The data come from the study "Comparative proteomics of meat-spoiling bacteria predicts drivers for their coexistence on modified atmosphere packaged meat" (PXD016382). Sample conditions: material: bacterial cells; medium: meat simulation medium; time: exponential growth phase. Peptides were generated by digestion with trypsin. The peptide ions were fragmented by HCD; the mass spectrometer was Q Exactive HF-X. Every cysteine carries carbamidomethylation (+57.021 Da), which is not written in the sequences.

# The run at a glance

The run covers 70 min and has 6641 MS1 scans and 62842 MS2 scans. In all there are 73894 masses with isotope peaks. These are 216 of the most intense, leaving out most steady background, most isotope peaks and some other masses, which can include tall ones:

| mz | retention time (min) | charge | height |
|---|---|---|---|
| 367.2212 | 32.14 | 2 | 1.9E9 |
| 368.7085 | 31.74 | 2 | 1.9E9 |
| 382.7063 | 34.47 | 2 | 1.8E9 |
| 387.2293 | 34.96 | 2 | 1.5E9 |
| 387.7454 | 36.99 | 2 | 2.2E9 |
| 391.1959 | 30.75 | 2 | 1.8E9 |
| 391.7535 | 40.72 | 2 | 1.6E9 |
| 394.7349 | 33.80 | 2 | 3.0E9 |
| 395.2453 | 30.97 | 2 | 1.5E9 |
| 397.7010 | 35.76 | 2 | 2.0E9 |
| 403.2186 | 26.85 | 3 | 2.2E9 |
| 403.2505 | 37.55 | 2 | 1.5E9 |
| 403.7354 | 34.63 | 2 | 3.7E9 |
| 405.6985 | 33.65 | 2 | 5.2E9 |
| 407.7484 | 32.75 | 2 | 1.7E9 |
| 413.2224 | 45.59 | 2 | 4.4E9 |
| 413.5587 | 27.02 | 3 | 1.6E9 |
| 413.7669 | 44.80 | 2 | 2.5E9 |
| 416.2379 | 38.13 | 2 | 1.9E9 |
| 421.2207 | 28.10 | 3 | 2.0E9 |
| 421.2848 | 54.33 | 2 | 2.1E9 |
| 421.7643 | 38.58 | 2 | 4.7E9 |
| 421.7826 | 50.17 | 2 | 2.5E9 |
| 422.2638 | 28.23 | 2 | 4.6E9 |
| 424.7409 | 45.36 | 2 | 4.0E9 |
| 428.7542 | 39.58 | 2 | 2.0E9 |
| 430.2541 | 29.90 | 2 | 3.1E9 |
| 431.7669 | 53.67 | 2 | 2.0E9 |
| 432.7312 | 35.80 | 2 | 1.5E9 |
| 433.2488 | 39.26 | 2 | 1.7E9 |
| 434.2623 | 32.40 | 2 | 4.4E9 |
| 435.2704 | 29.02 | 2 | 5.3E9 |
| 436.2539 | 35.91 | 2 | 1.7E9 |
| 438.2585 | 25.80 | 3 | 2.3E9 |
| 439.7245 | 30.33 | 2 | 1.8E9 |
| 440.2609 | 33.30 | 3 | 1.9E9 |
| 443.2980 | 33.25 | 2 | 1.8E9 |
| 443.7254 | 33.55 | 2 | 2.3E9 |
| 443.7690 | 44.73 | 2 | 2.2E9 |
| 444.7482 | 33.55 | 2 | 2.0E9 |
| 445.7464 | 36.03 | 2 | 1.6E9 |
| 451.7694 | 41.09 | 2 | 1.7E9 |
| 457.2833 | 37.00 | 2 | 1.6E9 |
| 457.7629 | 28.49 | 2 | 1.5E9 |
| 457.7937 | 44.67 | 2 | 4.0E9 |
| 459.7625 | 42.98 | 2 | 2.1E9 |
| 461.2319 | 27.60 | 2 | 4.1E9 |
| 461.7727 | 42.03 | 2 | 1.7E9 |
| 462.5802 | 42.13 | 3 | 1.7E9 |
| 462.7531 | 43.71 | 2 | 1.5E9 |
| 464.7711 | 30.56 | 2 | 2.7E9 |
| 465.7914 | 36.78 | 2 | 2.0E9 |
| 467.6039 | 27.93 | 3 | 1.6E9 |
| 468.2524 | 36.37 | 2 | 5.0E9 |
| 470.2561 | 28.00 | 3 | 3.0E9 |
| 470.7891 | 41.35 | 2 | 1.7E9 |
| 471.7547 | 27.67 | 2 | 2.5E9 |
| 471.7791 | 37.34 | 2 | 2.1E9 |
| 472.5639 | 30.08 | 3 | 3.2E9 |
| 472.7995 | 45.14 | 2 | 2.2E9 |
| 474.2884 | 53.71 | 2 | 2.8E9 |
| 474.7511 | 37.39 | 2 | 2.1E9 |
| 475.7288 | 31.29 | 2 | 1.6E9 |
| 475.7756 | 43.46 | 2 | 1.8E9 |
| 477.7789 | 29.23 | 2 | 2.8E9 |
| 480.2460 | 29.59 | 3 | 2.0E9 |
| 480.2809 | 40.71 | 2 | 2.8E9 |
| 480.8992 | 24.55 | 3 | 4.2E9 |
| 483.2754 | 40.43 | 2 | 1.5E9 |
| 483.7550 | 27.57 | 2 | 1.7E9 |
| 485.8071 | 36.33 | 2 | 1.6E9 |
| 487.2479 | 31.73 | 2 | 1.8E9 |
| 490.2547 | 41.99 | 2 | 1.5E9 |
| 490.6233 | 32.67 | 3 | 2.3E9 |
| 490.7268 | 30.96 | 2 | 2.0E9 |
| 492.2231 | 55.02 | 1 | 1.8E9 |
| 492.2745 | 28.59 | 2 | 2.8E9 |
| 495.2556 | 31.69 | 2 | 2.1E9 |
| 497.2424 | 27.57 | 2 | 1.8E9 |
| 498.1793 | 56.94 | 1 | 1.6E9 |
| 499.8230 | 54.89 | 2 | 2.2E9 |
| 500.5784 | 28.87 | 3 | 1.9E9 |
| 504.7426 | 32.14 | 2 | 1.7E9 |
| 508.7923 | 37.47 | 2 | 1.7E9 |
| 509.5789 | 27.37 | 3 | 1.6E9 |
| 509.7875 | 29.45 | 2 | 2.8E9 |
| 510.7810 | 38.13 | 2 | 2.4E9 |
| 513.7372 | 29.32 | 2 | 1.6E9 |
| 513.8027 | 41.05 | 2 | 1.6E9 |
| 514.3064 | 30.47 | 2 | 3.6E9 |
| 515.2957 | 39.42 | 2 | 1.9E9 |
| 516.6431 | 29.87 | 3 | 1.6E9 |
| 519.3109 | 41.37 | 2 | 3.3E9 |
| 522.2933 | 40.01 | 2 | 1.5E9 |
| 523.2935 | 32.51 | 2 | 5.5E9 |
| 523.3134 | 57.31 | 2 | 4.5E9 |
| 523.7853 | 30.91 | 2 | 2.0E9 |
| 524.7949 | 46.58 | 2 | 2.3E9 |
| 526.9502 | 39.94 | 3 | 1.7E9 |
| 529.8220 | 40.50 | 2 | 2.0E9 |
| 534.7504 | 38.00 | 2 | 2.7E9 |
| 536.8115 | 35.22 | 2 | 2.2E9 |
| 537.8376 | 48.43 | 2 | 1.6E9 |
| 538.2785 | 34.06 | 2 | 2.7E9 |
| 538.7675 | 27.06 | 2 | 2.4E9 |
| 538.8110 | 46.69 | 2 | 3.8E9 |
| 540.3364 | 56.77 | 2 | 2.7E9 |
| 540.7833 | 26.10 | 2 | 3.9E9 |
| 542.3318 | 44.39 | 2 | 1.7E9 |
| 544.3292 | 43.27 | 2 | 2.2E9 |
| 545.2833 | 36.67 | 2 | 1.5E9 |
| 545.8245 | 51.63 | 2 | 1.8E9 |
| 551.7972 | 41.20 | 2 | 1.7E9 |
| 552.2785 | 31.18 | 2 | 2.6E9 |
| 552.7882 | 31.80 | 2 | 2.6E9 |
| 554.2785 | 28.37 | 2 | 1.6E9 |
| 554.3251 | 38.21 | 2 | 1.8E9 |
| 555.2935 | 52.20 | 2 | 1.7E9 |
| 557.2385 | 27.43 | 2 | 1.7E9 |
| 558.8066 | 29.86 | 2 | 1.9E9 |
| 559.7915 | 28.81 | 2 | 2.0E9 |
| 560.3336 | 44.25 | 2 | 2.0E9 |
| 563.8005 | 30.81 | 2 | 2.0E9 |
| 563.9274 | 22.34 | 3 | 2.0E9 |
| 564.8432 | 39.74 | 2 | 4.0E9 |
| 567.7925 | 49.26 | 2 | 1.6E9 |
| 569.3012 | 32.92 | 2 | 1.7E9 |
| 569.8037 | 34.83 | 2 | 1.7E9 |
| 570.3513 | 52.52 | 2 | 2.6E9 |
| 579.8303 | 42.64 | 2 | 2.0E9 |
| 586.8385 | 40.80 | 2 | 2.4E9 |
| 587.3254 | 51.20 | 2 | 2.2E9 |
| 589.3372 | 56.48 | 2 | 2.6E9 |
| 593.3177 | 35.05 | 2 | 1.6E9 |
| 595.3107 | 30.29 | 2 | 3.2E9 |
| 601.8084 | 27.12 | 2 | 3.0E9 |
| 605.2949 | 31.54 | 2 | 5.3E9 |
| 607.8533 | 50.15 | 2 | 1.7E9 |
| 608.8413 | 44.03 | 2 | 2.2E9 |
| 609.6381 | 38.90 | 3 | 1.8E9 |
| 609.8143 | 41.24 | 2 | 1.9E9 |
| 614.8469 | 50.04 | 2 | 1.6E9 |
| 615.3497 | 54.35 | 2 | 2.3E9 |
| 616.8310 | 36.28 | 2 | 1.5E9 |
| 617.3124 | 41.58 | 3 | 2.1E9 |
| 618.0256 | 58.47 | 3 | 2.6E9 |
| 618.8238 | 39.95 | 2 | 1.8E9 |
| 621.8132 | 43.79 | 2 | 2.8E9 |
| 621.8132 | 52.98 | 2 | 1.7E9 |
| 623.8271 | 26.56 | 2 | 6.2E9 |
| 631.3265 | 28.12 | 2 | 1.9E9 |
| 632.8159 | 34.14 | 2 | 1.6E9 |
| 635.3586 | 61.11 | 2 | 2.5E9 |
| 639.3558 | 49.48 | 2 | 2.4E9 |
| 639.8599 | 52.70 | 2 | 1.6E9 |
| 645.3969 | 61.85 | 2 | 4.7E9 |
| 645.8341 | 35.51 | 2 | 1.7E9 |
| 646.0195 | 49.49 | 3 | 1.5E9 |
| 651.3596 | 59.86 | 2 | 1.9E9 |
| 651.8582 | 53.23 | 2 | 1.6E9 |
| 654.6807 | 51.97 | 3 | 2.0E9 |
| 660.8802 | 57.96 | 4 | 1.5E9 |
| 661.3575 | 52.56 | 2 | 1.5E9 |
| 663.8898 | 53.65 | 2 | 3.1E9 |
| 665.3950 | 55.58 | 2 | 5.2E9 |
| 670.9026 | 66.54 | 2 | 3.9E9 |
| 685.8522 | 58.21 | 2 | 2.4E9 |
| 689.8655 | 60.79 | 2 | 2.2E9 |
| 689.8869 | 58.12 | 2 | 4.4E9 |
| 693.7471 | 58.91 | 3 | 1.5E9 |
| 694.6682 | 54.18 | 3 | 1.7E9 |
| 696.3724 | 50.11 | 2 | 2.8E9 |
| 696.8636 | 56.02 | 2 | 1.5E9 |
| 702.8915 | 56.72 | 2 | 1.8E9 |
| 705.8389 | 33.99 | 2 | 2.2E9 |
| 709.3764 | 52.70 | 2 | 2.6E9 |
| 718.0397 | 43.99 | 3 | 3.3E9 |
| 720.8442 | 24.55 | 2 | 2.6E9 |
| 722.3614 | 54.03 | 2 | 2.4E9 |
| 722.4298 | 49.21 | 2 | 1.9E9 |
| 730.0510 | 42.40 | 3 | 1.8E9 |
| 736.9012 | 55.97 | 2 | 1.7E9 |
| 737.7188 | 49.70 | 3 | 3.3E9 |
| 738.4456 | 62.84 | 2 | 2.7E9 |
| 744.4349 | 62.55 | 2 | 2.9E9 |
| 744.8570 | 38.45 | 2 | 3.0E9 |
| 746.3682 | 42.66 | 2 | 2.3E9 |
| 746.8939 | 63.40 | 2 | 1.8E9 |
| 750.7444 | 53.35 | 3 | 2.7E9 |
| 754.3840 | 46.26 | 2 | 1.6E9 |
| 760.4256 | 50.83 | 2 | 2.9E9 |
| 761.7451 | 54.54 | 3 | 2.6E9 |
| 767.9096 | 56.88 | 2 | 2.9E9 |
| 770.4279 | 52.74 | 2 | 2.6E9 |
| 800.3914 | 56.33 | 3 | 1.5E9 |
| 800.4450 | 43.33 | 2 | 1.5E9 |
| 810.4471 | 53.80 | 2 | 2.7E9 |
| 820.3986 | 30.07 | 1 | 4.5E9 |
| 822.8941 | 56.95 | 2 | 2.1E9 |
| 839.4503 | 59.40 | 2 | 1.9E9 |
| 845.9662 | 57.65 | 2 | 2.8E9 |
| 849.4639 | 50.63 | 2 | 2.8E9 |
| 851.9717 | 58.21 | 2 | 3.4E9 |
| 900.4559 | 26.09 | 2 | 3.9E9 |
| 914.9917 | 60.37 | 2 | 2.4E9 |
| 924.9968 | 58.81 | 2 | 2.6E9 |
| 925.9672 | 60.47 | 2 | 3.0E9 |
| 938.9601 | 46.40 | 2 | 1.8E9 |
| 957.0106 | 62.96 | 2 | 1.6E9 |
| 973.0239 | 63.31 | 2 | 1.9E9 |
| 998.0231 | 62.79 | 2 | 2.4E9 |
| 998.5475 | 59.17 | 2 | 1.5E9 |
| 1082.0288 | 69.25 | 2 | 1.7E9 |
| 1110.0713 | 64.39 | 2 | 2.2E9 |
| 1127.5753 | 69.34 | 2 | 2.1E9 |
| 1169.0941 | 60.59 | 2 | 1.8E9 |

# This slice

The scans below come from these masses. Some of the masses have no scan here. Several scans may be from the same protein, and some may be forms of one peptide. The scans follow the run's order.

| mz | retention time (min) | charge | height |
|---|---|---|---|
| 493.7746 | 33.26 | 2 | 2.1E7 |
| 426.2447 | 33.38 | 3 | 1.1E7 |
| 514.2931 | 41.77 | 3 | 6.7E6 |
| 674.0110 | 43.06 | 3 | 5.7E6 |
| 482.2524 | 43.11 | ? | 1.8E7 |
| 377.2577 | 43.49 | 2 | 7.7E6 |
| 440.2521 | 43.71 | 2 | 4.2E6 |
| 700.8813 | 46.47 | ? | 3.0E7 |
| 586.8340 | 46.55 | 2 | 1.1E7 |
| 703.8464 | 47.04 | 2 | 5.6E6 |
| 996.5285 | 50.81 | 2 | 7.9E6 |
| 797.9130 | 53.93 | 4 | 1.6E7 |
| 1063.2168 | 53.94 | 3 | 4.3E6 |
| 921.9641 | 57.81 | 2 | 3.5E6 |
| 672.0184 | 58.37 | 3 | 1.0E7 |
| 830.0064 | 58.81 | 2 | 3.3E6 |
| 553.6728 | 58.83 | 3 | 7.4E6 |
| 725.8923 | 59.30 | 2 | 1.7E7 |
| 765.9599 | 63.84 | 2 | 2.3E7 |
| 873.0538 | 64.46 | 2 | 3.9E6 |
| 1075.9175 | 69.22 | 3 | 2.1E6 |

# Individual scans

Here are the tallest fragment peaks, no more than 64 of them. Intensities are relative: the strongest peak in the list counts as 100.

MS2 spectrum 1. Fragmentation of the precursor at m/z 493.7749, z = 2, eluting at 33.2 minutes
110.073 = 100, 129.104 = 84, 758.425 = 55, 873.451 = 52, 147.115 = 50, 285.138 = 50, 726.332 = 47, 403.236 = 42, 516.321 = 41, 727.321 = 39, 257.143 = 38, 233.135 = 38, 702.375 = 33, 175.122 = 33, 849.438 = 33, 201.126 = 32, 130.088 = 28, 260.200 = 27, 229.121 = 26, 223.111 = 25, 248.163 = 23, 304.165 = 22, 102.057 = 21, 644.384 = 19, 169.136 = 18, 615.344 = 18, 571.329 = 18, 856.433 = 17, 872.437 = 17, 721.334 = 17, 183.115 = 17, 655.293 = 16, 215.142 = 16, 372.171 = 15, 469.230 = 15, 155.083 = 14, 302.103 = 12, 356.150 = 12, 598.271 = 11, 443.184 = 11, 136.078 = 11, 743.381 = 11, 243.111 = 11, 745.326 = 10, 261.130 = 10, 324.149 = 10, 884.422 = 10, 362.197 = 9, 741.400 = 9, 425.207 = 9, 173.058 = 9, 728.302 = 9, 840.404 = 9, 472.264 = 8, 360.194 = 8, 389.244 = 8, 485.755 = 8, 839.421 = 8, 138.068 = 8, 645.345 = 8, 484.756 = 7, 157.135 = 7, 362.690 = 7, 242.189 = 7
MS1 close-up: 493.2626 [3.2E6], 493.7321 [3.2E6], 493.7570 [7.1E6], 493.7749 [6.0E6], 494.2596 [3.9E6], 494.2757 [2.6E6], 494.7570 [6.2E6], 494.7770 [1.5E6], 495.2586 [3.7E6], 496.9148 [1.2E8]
Interpretation: LDNQLVER (high)
Protein: LacI family DNA-binding transcriptional regulator (RAK27_02510, A0AAW9K2I6)
Peak annotations:
ion	m/z
y(6)	758.425
y(7)	873.451
y(3)	403.236
y(4)	516.321
y(1)	175.122
a(2)	201.126
b(2)	229.121
y(2)	304.165
imm. E	102.057
y(5)	644.384
y(7)-NH3	856.433
y(6)-NH3	741.400

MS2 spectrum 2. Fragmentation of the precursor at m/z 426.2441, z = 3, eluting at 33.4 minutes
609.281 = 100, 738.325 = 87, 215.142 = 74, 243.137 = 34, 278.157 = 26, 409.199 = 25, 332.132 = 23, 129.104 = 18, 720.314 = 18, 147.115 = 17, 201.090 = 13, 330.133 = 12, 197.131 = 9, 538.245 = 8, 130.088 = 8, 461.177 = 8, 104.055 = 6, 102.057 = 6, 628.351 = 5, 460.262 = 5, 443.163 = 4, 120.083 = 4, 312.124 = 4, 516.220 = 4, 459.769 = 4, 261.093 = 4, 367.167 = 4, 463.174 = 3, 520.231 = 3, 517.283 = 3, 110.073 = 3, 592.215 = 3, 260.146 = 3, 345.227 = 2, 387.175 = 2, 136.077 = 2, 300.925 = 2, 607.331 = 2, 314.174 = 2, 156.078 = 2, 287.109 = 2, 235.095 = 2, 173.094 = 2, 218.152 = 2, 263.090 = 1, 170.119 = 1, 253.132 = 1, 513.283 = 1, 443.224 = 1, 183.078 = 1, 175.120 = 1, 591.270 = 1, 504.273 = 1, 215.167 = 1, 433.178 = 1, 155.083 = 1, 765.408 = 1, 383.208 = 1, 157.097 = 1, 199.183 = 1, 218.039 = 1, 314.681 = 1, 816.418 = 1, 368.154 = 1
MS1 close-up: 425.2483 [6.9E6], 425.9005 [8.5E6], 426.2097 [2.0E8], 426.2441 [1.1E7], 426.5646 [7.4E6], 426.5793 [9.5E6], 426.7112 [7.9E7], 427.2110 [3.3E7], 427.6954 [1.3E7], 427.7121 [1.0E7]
Interpretation: GVIIEHPQEVR (fairly high)
Protein: o-succinylbenzoate synthase (menC, A0AAW9K318)
Peak annotations:
ion	m/z
a(2)	129.104
imm. E	102.057
y(5)	628.351
imm. H	110.073
y(4)-H2O	513.283
y(1)	175.120
y(8)^2	504.273
y(6)	765.408
y(6)^2	383.208
b(2)	157.097
y(5)^2	314.681

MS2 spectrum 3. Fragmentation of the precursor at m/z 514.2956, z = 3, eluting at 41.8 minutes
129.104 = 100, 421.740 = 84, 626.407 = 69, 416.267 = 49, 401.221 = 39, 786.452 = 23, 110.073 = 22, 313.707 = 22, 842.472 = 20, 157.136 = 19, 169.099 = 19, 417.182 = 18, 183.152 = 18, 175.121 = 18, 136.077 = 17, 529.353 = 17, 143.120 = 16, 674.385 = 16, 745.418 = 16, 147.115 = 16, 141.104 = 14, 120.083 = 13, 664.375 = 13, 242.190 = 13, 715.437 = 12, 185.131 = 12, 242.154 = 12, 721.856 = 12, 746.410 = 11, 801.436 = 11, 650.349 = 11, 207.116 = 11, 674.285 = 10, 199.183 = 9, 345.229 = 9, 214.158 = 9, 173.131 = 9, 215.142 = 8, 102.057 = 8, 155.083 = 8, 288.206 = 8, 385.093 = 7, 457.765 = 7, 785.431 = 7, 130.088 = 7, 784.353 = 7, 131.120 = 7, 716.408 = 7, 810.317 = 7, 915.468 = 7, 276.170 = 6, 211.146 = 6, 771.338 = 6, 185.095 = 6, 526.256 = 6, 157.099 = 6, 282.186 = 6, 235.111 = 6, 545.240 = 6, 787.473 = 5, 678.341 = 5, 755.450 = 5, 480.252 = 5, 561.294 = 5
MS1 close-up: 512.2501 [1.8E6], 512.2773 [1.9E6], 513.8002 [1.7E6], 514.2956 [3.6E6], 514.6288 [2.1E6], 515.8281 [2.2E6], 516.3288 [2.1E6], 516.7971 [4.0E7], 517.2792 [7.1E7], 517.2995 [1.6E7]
Interpretation: IKPGFDQEPIAAVR (high)
Protein: o-succinylbenzoate synthase (menC, A0AAW9K318)
Peak annotations:
ion	m/z
y(6)	626.407
y(4)	416.267
y(6)^2	313.707
internal PGFD	417.182
y(1)	175.121
y(5)	529.353
imm. F	120.083
b(2)	242.190
internal AAV	242.154
y(12)^2	650.349
internal PGFDQE	674.285
y(3)	345.229
imm. E	102.057
b(8)	915.468
internal PIA	282.186
internal PGFDQ	545.240
y(7)	755.450

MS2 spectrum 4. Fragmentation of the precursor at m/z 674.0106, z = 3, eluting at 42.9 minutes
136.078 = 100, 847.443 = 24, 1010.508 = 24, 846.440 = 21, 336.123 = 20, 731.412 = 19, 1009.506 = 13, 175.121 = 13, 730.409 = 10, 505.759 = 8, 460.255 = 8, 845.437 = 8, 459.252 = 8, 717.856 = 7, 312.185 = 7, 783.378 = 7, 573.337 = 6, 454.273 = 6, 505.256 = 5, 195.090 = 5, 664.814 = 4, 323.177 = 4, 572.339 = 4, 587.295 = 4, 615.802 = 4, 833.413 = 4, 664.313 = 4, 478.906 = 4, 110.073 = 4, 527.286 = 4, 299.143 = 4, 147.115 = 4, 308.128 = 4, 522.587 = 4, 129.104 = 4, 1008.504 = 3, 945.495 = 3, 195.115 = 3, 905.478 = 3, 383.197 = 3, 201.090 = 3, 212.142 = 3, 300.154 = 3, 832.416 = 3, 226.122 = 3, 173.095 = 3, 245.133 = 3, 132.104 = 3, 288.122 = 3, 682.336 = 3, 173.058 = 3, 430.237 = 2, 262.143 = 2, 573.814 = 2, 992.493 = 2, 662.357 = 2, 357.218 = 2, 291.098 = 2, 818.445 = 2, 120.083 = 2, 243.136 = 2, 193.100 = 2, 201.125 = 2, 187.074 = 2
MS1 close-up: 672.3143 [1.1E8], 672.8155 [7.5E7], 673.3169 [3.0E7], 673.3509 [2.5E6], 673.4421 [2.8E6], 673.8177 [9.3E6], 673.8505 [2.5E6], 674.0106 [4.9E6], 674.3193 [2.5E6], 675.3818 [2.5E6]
Interpretation: unassigned

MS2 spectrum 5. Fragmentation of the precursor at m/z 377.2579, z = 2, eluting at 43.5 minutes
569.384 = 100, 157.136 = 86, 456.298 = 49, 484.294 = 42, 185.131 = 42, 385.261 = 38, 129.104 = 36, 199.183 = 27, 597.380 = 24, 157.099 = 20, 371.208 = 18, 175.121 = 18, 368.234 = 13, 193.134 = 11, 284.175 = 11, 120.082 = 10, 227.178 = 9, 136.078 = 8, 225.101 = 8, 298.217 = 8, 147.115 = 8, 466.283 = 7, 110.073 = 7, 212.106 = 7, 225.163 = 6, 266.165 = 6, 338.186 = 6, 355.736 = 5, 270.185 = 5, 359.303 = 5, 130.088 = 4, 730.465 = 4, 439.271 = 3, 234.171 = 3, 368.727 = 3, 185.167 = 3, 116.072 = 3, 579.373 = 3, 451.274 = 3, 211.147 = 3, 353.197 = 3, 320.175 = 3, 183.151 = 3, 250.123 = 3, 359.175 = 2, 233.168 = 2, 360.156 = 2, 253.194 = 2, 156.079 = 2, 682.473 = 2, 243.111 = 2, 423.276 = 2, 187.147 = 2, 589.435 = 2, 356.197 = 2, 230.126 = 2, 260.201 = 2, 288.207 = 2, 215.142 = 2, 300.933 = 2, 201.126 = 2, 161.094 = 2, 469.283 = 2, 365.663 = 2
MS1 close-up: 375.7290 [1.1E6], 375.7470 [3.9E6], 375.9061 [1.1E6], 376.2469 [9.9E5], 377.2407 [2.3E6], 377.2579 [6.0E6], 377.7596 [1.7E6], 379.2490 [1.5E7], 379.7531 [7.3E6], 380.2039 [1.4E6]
Interpretation: ALLAPIR (high)
Protein: o-succinylbenzoate synthase (menC, A0AAW9K318)
Peak annotations:
ion	m/z
y(5)	569.384
a(2)	157.136
y(4)	456.298
b(2)	185.131
y(3)	385.261
internal LL-CO	199.183
y(1)	175.121
y(3)-NH3	368.234
internal LL	227.178
b(3)	298.217
y(4)-NH3	439.271
internal PI	211.147
internal PI-CO	183.151
y(6)	682.473
y(2)	288.207

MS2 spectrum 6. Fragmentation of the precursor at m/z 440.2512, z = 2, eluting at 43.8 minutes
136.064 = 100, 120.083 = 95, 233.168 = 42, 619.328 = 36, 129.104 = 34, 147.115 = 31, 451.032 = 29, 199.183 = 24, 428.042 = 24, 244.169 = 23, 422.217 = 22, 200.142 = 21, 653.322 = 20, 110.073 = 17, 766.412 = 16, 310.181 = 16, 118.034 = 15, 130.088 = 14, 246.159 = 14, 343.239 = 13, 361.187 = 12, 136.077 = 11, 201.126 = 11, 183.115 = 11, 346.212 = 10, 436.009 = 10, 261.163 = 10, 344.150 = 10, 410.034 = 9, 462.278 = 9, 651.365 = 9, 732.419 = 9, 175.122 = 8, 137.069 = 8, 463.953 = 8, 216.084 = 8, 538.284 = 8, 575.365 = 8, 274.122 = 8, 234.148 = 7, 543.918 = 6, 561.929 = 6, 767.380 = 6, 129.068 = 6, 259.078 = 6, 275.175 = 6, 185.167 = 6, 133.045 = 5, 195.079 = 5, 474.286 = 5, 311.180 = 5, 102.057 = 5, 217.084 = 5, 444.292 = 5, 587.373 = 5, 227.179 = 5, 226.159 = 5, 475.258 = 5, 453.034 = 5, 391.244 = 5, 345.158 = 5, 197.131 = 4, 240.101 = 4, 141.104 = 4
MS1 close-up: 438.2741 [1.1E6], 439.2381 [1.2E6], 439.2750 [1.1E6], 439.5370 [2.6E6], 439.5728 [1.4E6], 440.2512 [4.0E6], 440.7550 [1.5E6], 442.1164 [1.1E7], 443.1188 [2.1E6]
Interpretation: LLDDIYK (high)
Protein: Helix-turn-helix domain-containing protein (RAK27_09235, A0AAW9JYX8)
Peak annotations:
ion	m/z
y(1)-H2O	129.104
y(1)	147.115
a(2)	199.183
y(5)	653.322
y(6)	766.412
y(2)	310.181
y(1)-NH3	130.088
imm. Y	136.077
b(2)	227.179

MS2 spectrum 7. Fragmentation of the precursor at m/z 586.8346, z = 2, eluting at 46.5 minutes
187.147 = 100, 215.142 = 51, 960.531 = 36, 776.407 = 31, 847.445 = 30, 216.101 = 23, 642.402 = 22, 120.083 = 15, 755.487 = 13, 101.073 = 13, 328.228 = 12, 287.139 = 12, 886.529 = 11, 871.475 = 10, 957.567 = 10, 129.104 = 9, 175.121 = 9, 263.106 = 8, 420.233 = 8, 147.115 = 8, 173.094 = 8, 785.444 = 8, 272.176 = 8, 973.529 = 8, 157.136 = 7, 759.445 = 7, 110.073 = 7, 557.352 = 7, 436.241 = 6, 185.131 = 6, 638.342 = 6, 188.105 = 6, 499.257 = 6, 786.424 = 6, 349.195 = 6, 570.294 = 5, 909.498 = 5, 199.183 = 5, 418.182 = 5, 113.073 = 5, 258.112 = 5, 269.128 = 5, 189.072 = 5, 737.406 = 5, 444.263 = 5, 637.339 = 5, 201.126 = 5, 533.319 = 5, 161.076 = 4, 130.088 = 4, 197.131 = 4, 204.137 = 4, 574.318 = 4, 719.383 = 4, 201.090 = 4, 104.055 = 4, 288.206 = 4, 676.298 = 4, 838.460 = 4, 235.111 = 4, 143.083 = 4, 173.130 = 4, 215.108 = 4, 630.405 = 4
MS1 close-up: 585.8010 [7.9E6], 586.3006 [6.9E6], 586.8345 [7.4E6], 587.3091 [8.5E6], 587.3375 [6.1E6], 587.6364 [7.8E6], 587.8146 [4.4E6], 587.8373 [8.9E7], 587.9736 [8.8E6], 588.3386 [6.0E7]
Interpretation: NTAMIGTIVPR (high)
Protein: LacI family DNA-binding transcriptional regulator (RAK27_02510, A0AAW9K2I6)
Peak annotations:
ion	m/z
b(2)	216.101
y(6)	642.402
y(7)	755.487
b(3)	287.139
y(8)	886.529
y(9)	957.567
y(1)	175.121
y(2)	272.176
a(2)	188.105
b(4)	418.182
b(3)-H2O	269.128
imm. M	104.055
Probable co-eluting peptide: AEGMDILATPR, 2+, precursor 587.31. Ions: b(2) 201.090, b(3) 258.112, y(4) 444.263, y(5) 557.352, y(9) 973.529

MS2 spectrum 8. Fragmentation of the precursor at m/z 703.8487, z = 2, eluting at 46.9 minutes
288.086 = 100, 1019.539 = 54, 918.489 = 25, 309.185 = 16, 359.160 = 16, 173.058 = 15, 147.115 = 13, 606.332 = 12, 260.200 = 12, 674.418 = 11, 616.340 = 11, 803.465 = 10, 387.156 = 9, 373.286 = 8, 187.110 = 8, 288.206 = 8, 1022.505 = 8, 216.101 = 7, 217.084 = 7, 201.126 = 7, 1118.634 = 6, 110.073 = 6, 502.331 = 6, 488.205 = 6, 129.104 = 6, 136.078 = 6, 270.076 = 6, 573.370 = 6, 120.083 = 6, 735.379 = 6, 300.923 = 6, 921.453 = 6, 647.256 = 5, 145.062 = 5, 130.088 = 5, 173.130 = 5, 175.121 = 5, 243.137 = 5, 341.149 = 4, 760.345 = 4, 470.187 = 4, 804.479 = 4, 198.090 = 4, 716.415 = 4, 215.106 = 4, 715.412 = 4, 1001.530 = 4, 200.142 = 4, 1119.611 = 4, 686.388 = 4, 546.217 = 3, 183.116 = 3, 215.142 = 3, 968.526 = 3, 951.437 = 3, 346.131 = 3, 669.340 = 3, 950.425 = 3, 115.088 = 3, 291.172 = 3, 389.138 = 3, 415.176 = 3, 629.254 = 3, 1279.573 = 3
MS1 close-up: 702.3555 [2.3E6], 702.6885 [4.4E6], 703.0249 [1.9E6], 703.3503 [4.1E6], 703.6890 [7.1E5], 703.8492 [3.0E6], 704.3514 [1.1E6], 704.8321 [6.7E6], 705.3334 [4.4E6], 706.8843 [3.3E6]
Interpretation: DGDVTDETAEILK at M+1 (high)
Protein: Helix-turn-helix domain-containing protein (RAK27_09235, A0AAW9JYX8)
Peak annotations:
ion	m/z
b(3)	288.086
y(9)	1019.539
y(8)	918.489
a(4)	359.160
b(2)	173.058
y(1)	147.115
y(2)	260.200
y(6)	674.418
y(7)	803.465
b(4)	387.156
y(3)	373.286
internal DV-CO	187.110
internal TD	217.084
internal VT	201.126
y(4)	502.331
b(5)	488.205
y(1)-H2O	129.104
b(3)-H2O	270.076
y(5)	573.370
a(2)	145.062
y(1)-NH3	130.088
internal VT-CO	173.130
internal EI	243.137
internal DV	215.106
y(9)-H2O	1001.530
internal VT-H2O	183.116
internal EI-CO	215.142
internal TDE	346.131

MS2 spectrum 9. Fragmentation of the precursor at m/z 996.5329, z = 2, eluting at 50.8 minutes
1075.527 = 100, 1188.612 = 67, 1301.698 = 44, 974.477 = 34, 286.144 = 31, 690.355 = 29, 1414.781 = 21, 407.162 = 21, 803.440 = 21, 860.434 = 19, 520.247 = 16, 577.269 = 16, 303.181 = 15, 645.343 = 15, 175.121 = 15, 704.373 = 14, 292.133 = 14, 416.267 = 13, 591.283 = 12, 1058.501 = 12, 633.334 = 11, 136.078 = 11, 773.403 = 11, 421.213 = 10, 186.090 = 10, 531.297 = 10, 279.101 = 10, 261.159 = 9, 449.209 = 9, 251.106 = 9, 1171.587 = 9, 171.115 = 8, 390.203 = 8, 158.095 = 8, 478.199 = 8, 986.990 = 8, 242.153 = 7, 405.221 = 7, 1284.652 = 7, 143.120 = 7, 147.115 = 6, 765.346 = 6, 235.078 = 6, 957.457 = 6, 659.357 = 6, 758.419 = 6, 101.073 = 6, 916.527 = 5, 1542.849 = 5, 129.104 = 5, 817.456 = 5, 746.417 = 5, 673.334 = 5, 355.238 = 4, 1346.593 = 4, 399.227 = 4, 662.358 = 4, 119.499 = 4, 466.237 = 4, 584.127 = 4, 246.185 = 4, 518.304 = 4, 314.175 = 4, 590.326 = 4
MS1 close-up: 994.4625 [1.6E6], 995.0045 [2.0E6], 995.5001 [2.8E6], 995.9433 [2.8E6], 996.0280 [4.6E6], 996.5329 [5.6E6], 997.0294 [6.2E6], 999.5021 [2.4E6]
Interpretation: AVDYQLLITNSNQDIQR at M+1 (high)
Protein: LacI family DNA-binding transcriptional regulator (RAK27_02510, A0AAW9K2I6)
Peak annotations:
ion	m/z
y(9)	1075.527
y(10)	1188.612
y(11)	1301.698
y(8)	974.477
b(3)	286.144
b(6)	690.355
y(12)	1414.781
internal DYQ	407.162
b(7)	803.440
y(7)	860.434
internal DYQL	520.247
b(5)	577.269
y(2)	303.181
y(1)	175.121
internal YQ	292.133
y(3)	416.267
y(9)-NH3	1058.501
imm. Y	136.078
y(6)	773.403
a(4)	421.213
y(4)	531.297
internal DY	279.101
b(4)	449.209
internal DY-CO	251.106
y(10)-NH3	1171.587
b(2)	171.115
y(1)-NH3	158.095
internal QL	242.153
internal YQL	405.221
a(2)	143.120
y(8)-NH3	957.457
y(5)	659.357
imm. Q	101.073
b(8)	916.527
y(13)	1542.849
b(6)-NH3	673.334
internal QLL	355.238
a(6)	662.358
internal YQLL	518.304

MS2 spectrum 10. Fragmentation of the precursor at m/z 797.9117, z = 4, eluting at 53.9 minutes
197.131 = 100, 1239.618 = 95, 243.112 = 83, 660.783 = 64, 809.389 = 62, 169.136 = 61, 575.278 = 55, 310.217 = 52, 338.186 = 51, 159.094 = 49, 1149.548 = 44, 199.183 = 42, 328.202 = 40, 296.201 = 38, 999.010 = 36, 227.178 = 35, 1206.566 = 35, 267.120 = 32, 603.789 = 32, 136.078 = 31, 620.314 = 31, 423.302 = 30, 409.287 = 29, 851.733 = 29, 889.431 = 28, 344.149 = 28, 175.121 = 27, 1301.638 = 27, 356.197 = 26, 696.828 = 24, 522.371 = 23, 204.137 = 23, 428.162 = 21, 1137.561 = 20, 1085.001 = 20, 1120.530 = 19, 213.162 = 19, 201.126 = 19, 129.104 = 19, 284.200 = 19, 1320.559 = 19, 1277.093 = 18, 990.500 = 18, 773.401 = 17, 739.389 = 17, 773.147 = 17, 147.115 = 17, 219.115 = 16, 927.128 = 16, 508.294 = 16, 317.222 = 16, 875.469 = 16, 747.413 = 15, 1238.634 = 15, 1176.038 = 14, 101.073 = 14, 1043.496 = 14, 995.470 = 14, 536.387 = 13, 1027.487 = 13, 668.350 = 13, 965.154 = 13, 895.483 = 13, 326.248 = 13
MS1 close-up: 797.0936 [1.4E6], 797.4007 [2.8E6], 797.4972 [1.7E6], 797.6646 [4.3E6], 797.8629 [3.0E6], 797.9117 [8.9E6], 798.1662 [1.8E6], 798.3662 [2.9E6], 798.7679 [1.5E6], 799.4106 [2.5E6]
Interpretation: VPVIILGQQADGYHSIVHDDYQAGYMLGK at M+1 (fairly high)
Protein: LacI family DNA-binding transcriptional regulator (RAK27_02510, A0AAW9K2I6)
Peak annotations:
ion	m/z
b(2)	197.131
a(2)	169.136
internal PVI	310.217
internal HSI	338.186
b(3)	296.201
imm. Y	136.078
internal PVII	423.302
b(4)	409.287
y(23)^3	851.733
y(24)^3	889.431
b(5)	522.371
y(2)	204.137
y(19)^2	1085.001
y(20)^2	1120.530
y(1)-H2O	129.104
internal ILG	284.200
y(23)^2	1277.093
y(7)	739.389
y(1)	147.115
y(25)^3	927.128
y(3)	317.222
y(21)-NH3^2	1176.038
imm. Q	101.073
internal PVIIL	536.387
y(18)^2	1027.487
y(6)	668.350
internal VII	326.248

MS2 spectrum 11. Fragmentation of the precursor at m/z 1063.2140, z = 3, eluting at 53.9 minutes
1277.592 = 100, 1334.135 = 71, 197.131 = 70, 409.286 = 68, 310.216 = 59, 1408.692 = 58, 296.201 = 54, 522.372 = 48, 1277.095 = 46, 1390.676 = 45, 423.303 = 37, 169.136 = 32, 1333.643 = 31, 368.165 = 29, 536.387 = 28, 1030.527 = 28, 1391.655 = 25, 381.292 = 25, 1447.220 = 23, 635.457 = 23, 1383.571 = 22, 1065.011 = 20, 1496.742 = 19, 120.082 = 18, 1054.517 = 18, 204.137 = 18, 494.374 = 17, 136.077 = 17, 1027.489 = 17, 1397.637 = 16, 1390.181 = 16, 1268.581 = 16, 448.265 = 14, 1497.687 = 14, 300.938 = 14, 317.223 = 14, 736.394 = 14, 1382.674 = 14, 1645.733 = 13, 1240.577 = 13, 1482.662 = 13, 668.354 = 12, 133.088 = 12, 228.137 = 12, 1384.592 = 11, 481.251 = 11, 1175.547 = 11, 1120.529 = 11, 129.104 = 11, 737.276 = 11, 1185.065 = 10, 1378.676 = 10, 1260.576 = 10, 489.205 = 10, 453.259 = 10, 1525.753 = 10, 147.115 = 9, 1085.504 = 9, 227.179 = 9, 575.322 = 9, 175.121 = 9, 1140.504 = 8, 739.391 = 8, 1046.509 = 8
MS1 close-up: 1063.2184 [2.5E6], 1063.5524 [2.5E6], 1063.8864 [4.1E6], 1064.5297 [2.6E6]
Interpretation: VPVIILGQQADGYHSIVHDDYQAGYMLGK (high)
Protein: LacI family DNA-binding transcriptional regulator (RAK27_02510, A0AAW9K2I6)
Peak annotations:
ion	m/z
y(23)^2 13C	1277.592
y(24)^2 13C	1334.135
b(2)	197.131
b(4)	409.286
internal PVI	310.216
b(3)	296.201
b(5)	522.372
y(23)^2	1277.095
y(25)^2 13C	1390.676
internal PVII	423.303
a(2)	169.136
y(24)^2	1333.643
internal PVIIL	536.387
y(9)	1030.527
a(4)	381.292
b(6)	635.457
y(2)	204.137
a(5)	494.374
imm. Y	136.077
y(18)^2	1027.489
y(12)	1397.637
y(25)^2	1390.181
y(23)-NH3^2	1268.581
y(4)	448.265
y(3)	317.223
y(6)	668.354
y(21)-H2O^2	1175.547
y(20)^2	1120.529
y(1)-H2O	129.104
y(11)	1260.576
y(1)	147.115
y(7)	739.391

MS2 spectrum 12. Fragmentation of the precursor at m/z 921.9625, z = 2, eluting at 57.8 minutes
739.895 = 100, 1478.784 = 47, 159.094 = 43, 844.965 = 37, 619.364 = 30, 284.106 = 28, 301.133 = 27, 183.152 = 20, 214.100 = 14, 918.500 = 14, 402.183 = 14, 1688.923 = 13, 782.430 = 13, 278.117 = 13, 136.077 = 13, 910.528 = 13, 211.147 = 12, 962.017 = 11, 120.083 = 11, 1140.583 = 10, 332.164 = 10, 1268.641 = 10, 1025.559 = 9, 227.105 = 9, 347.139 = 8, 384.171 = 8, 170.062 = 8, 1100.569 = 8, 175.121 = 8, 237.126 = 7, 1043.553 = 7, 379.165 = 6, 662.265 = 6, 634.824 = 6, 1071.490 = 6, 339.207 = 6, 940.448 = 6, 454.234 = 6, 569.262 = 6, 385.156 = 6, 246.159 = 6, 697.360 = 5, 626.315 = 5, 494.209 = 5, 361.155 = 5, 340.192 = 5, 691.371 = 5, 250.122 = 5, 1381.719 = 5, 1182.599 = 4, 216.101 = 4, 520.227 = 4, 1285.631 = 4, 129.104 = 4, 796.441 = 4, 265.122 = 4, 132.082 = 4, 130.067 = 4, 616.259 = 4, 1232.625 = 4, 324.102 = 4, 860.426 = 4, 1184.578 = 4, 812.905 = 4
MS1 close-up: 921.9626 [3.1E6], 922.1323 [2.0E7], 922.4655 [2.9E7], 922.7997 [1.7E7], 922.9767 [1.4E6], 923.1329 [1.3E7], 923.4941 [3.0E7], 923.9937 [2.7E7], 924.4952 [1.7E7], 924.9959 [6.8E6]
Interpretation: AFPELTLMADANSAYTK (fairly high)
Protein: o-succinylbenzoate synthase (menC, A0AAW9K318)
Peak annotations:
ion	m/z
imm. Y	136.077
imm. F	120.083
y(10)	1071.490
y(9)	940.448
y(12)	1285.631
y(1)-H2O	129.104
y(11)	1184.578
y(15)^2	812.905

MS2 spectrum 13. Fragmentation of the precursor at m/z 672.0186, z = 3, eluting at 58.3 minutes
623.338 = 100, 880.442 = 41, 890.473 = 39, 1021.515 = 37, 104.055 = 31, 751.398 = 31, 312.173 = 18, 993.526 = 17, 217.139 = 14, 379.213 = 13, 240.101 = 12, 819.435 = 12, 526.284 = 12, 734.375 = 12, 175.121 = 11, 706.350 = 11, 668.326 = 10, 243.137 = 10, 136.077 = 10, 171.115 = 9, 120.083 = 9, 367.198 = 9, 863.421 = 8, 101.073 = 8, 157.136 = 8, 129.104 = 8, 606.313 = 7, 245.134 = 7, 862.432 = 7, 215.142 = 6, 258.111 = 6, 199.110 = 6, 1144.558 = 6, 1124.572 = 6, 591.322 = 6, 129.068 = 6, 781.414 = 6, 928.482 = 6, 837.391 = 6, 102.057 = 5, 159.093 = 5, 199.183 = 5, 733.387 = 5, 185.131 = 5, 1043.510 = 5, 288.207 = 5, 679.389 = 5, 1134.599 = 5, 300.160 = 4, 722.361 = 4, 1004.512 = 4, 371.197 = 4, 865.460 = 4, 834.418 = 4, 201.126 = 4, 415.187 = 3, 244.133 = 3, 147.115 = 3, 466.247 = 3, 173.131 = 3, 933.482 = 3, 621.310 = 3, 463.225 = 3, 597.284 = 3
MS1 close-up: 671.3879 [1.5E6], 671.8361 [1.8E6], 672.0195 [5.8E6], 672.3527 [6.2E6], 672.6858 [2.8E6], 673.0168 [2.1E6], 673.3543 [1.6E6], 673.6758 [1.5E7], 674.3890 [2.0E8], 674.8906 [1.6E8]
Interpretation: ALDKYDLAMIEQPFGFR (high)
Protein: o-succinylbenzoate synthase (menC, A0AAW9K318)
Peak annotations:
ion	m/z
y(5)	623.338
y(7)	880.442
b(8)	890.473
b(9)	1021.515
imm. M	104.055
y(6)	751.398
y(5)^2	312.173
y(8)	993.526
internal MI-CO	217.139
y(3)	379.213
internal EQ-H2O	240.101
b(7)	819.435
y(4)	526.284
y(6)-NH3	734.375
y(1)	175.121
b(6)	706.350
internal IE	243.137
imm. Y	136.077
imm. F	120.083
y(7)-NH3	863.421
imm. Q	101.073
a(2)	157.136
y(5)-NH3	606.313
internal MI	245.134
y(7)-H2O	862.432
internal IE-CO	215.142
internal EQ	258.111
y(9)	1124.572
b(5)	591.322
imm. E	102.057
b(2)	185.131
b(10)	1134.599
b(3)	300.160
internal IEQ	371.197
internal DK	244.133
internal YDLA	463.225

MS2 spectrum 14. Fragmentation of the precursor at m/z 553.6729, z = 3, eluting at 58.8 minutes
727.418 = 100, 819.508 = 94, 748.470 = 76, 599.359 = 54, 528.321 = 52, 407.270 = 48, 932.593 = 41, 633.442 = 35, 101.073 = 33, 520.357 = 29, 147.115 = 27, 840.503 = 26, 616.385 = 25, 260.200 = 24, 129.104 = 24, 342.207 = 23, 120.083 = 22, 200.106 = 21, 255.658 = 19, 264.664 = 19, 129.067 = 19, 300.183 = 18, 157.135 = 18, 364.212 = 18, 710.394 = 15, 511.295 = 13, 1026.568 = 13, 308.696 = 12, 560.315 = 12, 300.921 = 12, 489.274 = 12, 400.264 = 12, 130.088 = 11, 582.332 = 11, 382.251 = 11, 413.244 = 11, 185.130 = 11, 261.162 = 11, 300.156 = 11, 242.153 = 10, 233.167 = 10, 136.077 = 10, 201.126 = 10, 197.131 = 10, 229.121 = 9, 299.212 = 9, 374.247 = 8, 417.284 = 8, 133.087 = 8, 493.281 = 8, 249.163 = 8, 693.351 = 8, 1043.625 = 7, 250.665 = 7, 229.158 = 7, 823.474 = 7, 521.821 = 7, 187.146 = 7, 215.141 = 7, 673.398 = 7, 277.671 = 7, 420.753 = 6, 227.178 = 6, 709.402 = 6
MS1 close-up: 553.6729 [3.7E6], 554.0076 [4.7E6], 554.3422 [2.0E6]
Interpretation: KGLTQAQLADLLFLK (high)
Protein: Helix-turn-helix domain-containing protein (RAK27_09235, A0AAW9JYX8)
Peak annotations:
ion	m/z
b(7)	727.418
y(7)	819.508
y(6)	748.470
b(6)	599.359
b(5)	528.321
y(3)	407.270
y(8)	932.593
y(5)	633.442
imm. Q	101.073
y(4)	520.357
y(1)	147.115
b(8)	840.503
y(2)	260.200
y(1)-H2O	129.104
internal DLL	342.207
imm. F	120.083
internal QA	200.106
b(5)-H2O^2	255.658
b(5)^2	264.664
b(6)^2	300.183
internal LA-CO	157.135
b(7)^2	364.212
b(7)-NH3	710.394
b(5)-NH3	511.295
b(10)	1026.568
internal DLLF	489.274
b(4)	400.264
y(1)-NH3	130.088
b(6)-NH3	582.332
b(4)-H2O	382.251
internal LADL	413.244
internal LA	185.130
internal LF	261.162
internal QL	242.153
internal LF-CO	233.167
internal DL-CO	201.126
internal LT-H2O	197.131
internal DL	229.121
b(3)	299.212
internal LLF	374.247
y(9)-NH3	1043.625
b(8)-NH3	823.474
y(9)-H2O^2	521.821
internal LT-CO	187.146
internal LT	215.141
b(8)^2	420.753
internal LL	227.178
b(7)-H2O	709.402

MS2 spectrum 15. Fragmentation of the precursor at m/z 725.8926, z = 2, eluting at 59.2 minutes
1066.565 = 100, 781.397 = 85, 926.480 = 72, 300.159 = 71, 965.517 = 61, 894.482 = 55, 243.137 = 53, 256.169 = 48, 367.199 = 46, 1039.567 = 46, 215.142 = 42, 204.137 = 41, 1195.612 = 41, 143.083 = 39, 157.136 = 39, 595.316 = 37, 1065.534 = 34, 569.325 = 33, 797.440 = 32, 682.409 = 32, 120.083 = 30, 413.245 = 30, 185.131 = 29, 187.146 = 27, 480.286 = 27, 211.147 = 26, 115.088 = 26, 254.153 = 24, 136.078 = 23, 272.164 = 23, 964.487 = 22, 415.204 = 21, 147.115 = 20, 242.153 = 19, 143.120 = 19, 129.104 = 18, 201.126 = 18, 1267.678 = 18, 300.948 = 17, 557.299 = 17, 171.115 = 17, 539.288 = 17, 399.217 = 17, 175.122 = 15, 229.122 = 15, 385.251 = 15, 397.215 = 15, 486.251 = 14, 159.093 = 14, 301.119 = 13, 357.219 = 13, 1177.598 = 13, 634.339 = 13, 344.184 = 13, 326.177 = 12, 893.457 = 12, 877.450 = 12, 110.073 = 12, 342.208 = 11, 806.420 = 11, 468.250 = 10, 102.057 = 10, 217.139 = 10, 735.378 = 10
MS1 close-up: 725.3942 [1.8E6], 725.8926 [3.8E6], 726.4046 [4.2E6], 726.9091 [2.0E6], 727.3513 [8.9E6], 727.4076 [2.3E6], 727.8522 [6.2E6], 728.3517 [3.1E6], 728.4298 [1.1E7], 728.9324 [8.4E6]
Interpretation: AALETAIWDLYGK (high)
Protein: o-succinylbenzoate synthase (menC, A0AAW9K318)
Peak annotations:
ion	m/z
y(9)	1066.565
y(6)	781.397
y(8)	965.517
y(7)	894.482
internal LE	243.137
b(3)	256.169
y(3)	367.199
internal LE-CO	215.142
y(2)	204.137
y(10)	1195.612
b(2)	143.083
y(5)	595.316
y(4)	480.286
a(2)	115.088
imm. Y	136.078
internal IWD	415.204
y(1)	147.115
y(1)-H2O	129.104
internal DL-CO	201.126
b(6)	557.299
b(6)-H2O	539.288
internal DL	229.122
imm. W	159.093
y(10)-H2O	1177.598
internal LET	344.184
internal LET-H2O	326.177
y(7)-NH3	877.450
b(5)-H2O	468.250
imm. E	102.057
Probable co-eluting peptide: ALDLLEDLGLSHR, 2+, precursor 726.41. Ions: y(1) 175.122, b(2) 185.131, b(3) 300.159, y(3) 399.217, b(4) 413.245, y(5) 569.325, y(6) 682.409, y(7) 797.440, y(8) 926.480, y(9) 1039.567, y(11) 1267.678

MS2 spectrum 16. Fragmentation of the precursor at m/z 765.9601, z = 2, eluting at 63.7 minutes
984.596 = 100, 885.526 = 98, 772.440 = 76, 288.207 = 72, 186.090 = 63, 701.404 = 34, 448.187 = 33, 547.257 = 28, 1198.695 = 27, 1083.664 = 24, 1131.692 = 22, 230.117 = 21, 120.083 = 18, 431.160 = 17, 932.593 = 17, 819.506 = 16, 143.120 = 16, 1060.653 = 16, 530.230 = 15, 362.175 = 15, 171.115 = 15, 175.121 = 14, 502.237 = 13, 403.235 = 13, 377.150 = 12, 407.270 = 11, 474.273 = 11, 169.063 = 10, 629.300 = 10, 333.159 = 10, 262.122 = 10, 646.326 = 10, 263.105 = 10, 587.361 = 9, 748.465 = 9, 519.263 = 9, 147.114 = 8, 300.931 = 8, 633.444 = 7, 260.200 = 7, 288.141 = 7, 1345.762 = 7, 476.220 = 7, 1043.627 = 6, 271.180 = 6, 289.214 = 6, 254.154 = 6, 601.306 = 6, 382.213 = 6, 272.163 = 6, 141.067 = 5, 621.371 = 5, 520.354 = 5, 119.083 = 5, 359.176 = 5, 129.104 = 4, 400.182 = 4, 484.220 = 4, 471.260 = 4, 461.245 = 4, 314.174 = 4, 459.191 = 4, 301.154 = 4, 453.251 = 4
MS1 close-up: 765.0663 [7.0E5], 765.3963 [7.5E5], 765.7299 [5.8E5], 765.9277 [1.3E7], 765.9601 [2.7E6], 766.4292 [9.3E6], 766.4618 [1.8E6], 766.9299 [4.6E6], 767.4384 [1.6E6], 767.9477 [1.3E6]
Compared with scan 14, this peptide measures about 128.09 Da lighter. Shared peaks include scan 14's y(1), y(2), y(3), y(4), y(5), y(6), y(7) and y(8). Shifted by that mass: scan 14's b(3) to 171.115 (b(2) here), b(6) to 471.260 (b(5) here).
Interpretation: GLTQAQLADLLFLK (high)
Protein: Helix-turn-helix domain-containing protein (RAK27_09235, A0AAW9JYX8)
Peak annotations:
ion	m/z
y(10)	1131.692
imm. F	120.083
y(8)	932.593
y(7)	819.506
a(2)	143.120
y(9)	1060.653
b(2)	171.115
y(3)	407.270
y(6)	748.465
y(1)	147.114
y(5)	633.444
y(2)	260.200
y(9)-NH3	1043.627
b(3)-H2O	254.154
b(4)-H2O	382.213
b(3)	272.163
y(11)-H2O^2	621.371
y(4)	520.354
y(1)-H2O	129.104
b(5)	471.260
b(5)-H2O	453.251

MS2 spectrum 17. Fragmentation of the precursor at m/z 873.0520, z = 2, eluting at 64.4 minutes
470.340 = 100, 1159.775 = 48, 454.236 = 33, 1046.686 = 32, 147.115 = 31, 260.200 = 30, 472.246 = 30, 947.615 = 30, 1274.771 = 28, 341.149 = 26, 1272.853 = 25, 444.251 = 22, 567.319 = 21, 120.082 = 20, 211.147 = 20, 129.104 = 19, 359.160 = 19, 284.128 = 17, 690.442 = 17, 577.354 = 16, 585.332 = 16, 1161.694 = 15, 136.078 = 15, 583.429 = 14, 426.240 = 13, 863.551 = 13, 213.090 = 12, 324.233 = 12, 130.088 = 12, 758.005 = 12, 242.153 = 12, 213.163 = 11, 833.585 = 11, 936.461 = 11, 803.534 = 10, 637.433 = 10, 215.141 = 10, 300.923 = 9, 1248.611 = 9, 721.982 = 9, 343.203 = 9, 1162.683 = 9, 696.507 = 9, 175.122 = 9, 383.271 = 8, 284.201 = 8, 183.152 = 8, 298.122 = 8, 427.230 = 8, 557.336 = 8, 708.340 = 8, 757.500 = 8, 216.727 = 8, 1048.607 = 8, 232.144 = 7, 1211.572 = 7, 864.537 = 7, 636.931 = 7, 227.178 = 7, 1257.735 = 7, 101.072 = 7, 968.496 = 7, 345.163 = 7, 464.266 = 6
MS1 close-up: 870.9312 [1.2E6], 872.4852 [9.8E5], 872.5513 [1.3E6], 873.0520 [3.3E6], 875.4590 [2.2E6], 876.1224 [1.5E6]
Interpretation: ETAGLILVNHLLPLIK at M+1 (high)
Protein: o-succinylbenzoate synthase (menC, A0AAW9K318)
Peak annotations:
ion	m/z
y(4)	470.340
y(10)	1159.775
b(5)-H2O	454.236
y(9)	1046.686
y(1)	147.115
y(2)	260.200
b(5)	472.246
y(8)	947.615
b(12)	1274.771
b(4)-H2O	341.149
y(11)	1272.853
a(5)	444.251
b(6)-H2O	567.319
internal LP	211.147
y(1)-H2O	129.104
b(4)	359.160
b(3)-H2O	284.128
b(6)	585.332
y(5)	583.429
precursor-H2O^2	863.551
b(2)-H2O	213.090
internal LLP	324.233
y(1)-NH3	130.088
y(14)^2 13C	758.005
internal AGL	242.153
internal LV	213.163
y(11)^2 13C	637.433
y(13)^2	721.982
internal TAGL	343.203
y(6)	696.507
internal GLI	284.201
internal LP-CO	183.152
a(6)	557.336
y(14)^2	757.500
y(11)^2	636.931
internal LI	227.178
b(12)-NH3	1257.735
internal LVNH	464.266

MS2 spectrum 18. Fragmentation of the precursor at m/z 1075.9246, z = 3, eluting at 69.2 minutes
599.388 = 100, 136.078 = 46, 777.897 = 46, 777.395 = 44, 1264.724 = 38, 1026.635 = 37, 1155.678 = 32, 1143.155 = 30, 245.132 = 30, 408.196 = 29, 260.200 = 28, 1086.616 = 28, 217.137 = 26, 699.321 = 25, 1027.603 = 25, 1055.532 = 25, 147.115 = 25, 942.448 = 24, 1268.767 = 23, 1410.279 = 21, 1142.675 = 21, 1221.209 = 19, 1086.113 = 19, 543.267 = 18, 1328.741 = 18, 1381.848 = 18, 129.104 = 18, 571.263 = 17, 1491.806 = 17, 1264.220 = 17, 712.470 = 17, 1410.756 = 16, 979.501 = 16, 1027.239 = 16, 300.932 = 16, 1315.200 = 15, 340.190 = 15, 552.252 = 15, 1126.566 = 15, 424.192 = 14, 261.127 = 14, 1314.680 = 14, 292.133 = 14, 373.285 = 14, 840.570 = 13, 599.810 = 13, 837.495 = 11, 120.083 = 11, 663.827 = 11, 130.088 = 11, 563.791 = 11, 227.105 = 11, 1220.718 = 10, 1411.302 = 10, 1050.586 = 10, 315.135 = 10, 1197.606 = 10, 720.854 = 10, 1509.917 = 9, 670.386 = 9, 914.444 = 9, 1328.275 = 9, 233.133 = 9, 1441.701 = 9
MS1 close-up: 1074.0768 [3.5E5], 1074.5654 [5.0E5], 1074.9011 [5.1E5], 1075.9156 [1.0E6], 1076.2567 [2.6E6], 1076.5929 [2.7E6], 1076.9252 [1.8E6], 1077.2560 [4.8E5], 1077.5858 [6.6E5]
Interpretation: FPYYQSGVIAAENLYQLIEGEKIPEIIK (fairly high); or PFYYQSGVIAAENLYQLIEGEKIPEIIK (very low)
Protein: LacI family DNA-binding transcriptional regulator (RAK27_02510, A0AAW9K2I6)
Peak annotations, taking the likeliest candidate:
ion	m/z
y(5)	599.388
imm. Y	136.078
y(23)^2 13C	1264.724
y(9)	1026.635
y(10)	1155.678
b(2)	245.132
b(3)	408.196
y(2)	260.200
y(19)^2 13C	1086.616
a(2)	217.137
b(5)	699.321
b(9)	1055.532
y(1)	147.115
b(8)	942.448
y(11)	1268.767
y(19)^2	1086.113
a(4)	543.267
y(12)	1381.848
y(1)-H2O	129.104
b(4)	571.263
y(23)^2	1264.220
y(6)	712.470
internal IPE	340.190
internal PYYQ	552.252
b(10)	1126.566
internal PYY	424.192
internal PY	261.127
internal YQ	292.133
y(3)	373.285
y(7)	840.570
imm. F	120.083
y(1)-NH3	130.088
internal PE	227.105
y(22)^2	1220.718
y(18)^2	1050.586
internal AEN	315.135
b(11)	1197.606
y(13)	1509.917
internal PY-CO	233.133

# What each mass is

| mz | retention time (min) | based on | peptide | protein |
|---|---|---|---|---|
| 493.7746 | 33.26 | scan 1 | LDNQLVER | LacI family DNA-binding transcriptional regulator (A0AAW9K2I6) |
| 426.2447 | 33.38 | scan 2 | GVIIEHPQEVR | menC |
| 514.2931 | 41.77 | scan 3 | IKPGFDQEPIAAVR | menC |
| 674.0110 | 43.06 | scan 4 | unassigned | - |
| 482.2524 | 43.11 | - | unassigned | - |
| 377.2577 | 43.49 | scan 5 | ALLAPIR | menC |
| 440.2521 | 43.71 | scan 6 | LLDDIYK | Helix-turn-helix domain-containing protein (A0AAW9JYX8) |
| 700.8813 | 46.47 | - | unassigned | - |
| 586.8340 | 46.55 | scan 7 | NTAMIGTIVPR | LacI family DNA-binding transcriptional regulator (A0AAW9K2I6) |
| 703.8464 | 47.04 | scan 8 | DGDVTDETAEILK at M+1 | Helix-turn-helix domain-containing protein (A0AAW9JYX8) |
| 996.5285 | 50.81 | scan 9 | AVDYQLLITNSNQDIQR at M+1 | LacI family DNA-binding transcriptional regulator (A0AAW9K2I6) |
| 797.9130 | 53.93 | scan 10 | VPVIILGQQADGYHSIVHDDYQAGYMLGK at M+1 | LacI family DNA-binding transcriptional regulator (A0AAW9K2I6) |
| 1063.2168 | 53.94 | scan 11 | VPVIILGQQADGYHSIVHDDYQAGYMLGK | LacI family DNA-binding transcriptional regulator (A0AAW9K2I6) |
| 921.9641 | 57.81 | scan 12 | AFPELTLMADANSAYTK | menC |
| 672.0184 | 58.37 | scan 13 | ALDKYDLAMIEQPFGFR | menC |
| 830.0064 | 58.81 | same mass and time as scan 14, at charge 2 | KGLTQAQLADLLFLK | Helix-turn-helix domain-containing protein (A0AAW9JYX8) |
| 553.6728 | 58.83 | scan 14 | KGLTQAQLADLLFLK | Helix-turn-helix domain-containing protein (A0AAW9JYX8) |
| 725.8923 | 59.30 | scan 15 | AALETAIWDLYGK | menC |
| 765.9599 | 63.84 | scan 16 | GLTQAQLADLLFLK | Helix-turn-helix domain-containing protein (A0AAW9JYX8) |
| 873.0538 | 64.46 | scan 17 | ETAGLILVNHLLPLIK at M+1 | menC |
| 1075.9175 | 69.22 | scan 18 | FPYYQSGVIAAENLYQLIEGEKIPEIIK | LacI family DNA-binding transcriptional regulator (A0AAW9K2I6) |

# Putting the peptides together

- Scans 1, 7, 9, 10, 11 and 18: 5 peptides of LacI family DNA-binding transcriptional regulator (RAK27_02510, A0AAW9K2I6). These scans cover residues 57-67, 86-102, 138-166 and 283-318 of its 325 residues.
- Scans 2, 3, 5, 12, 13, 15 and 17: 7 peptides of o-succinylbenzoate synthase (menC, A0AAW9K318). These scans cover residues 62-95, 102-114, 165-178, 180-196 and 204-220 of its 371 residues.
- Scans 6, 8, 14 and 16: 4 peptides of Helix-turn-helix domain-containing protein (RAK27_09235, A0AAW9JYX8). These scans cover residues 14-28, 95-107 and 116-122 of its 123 residues.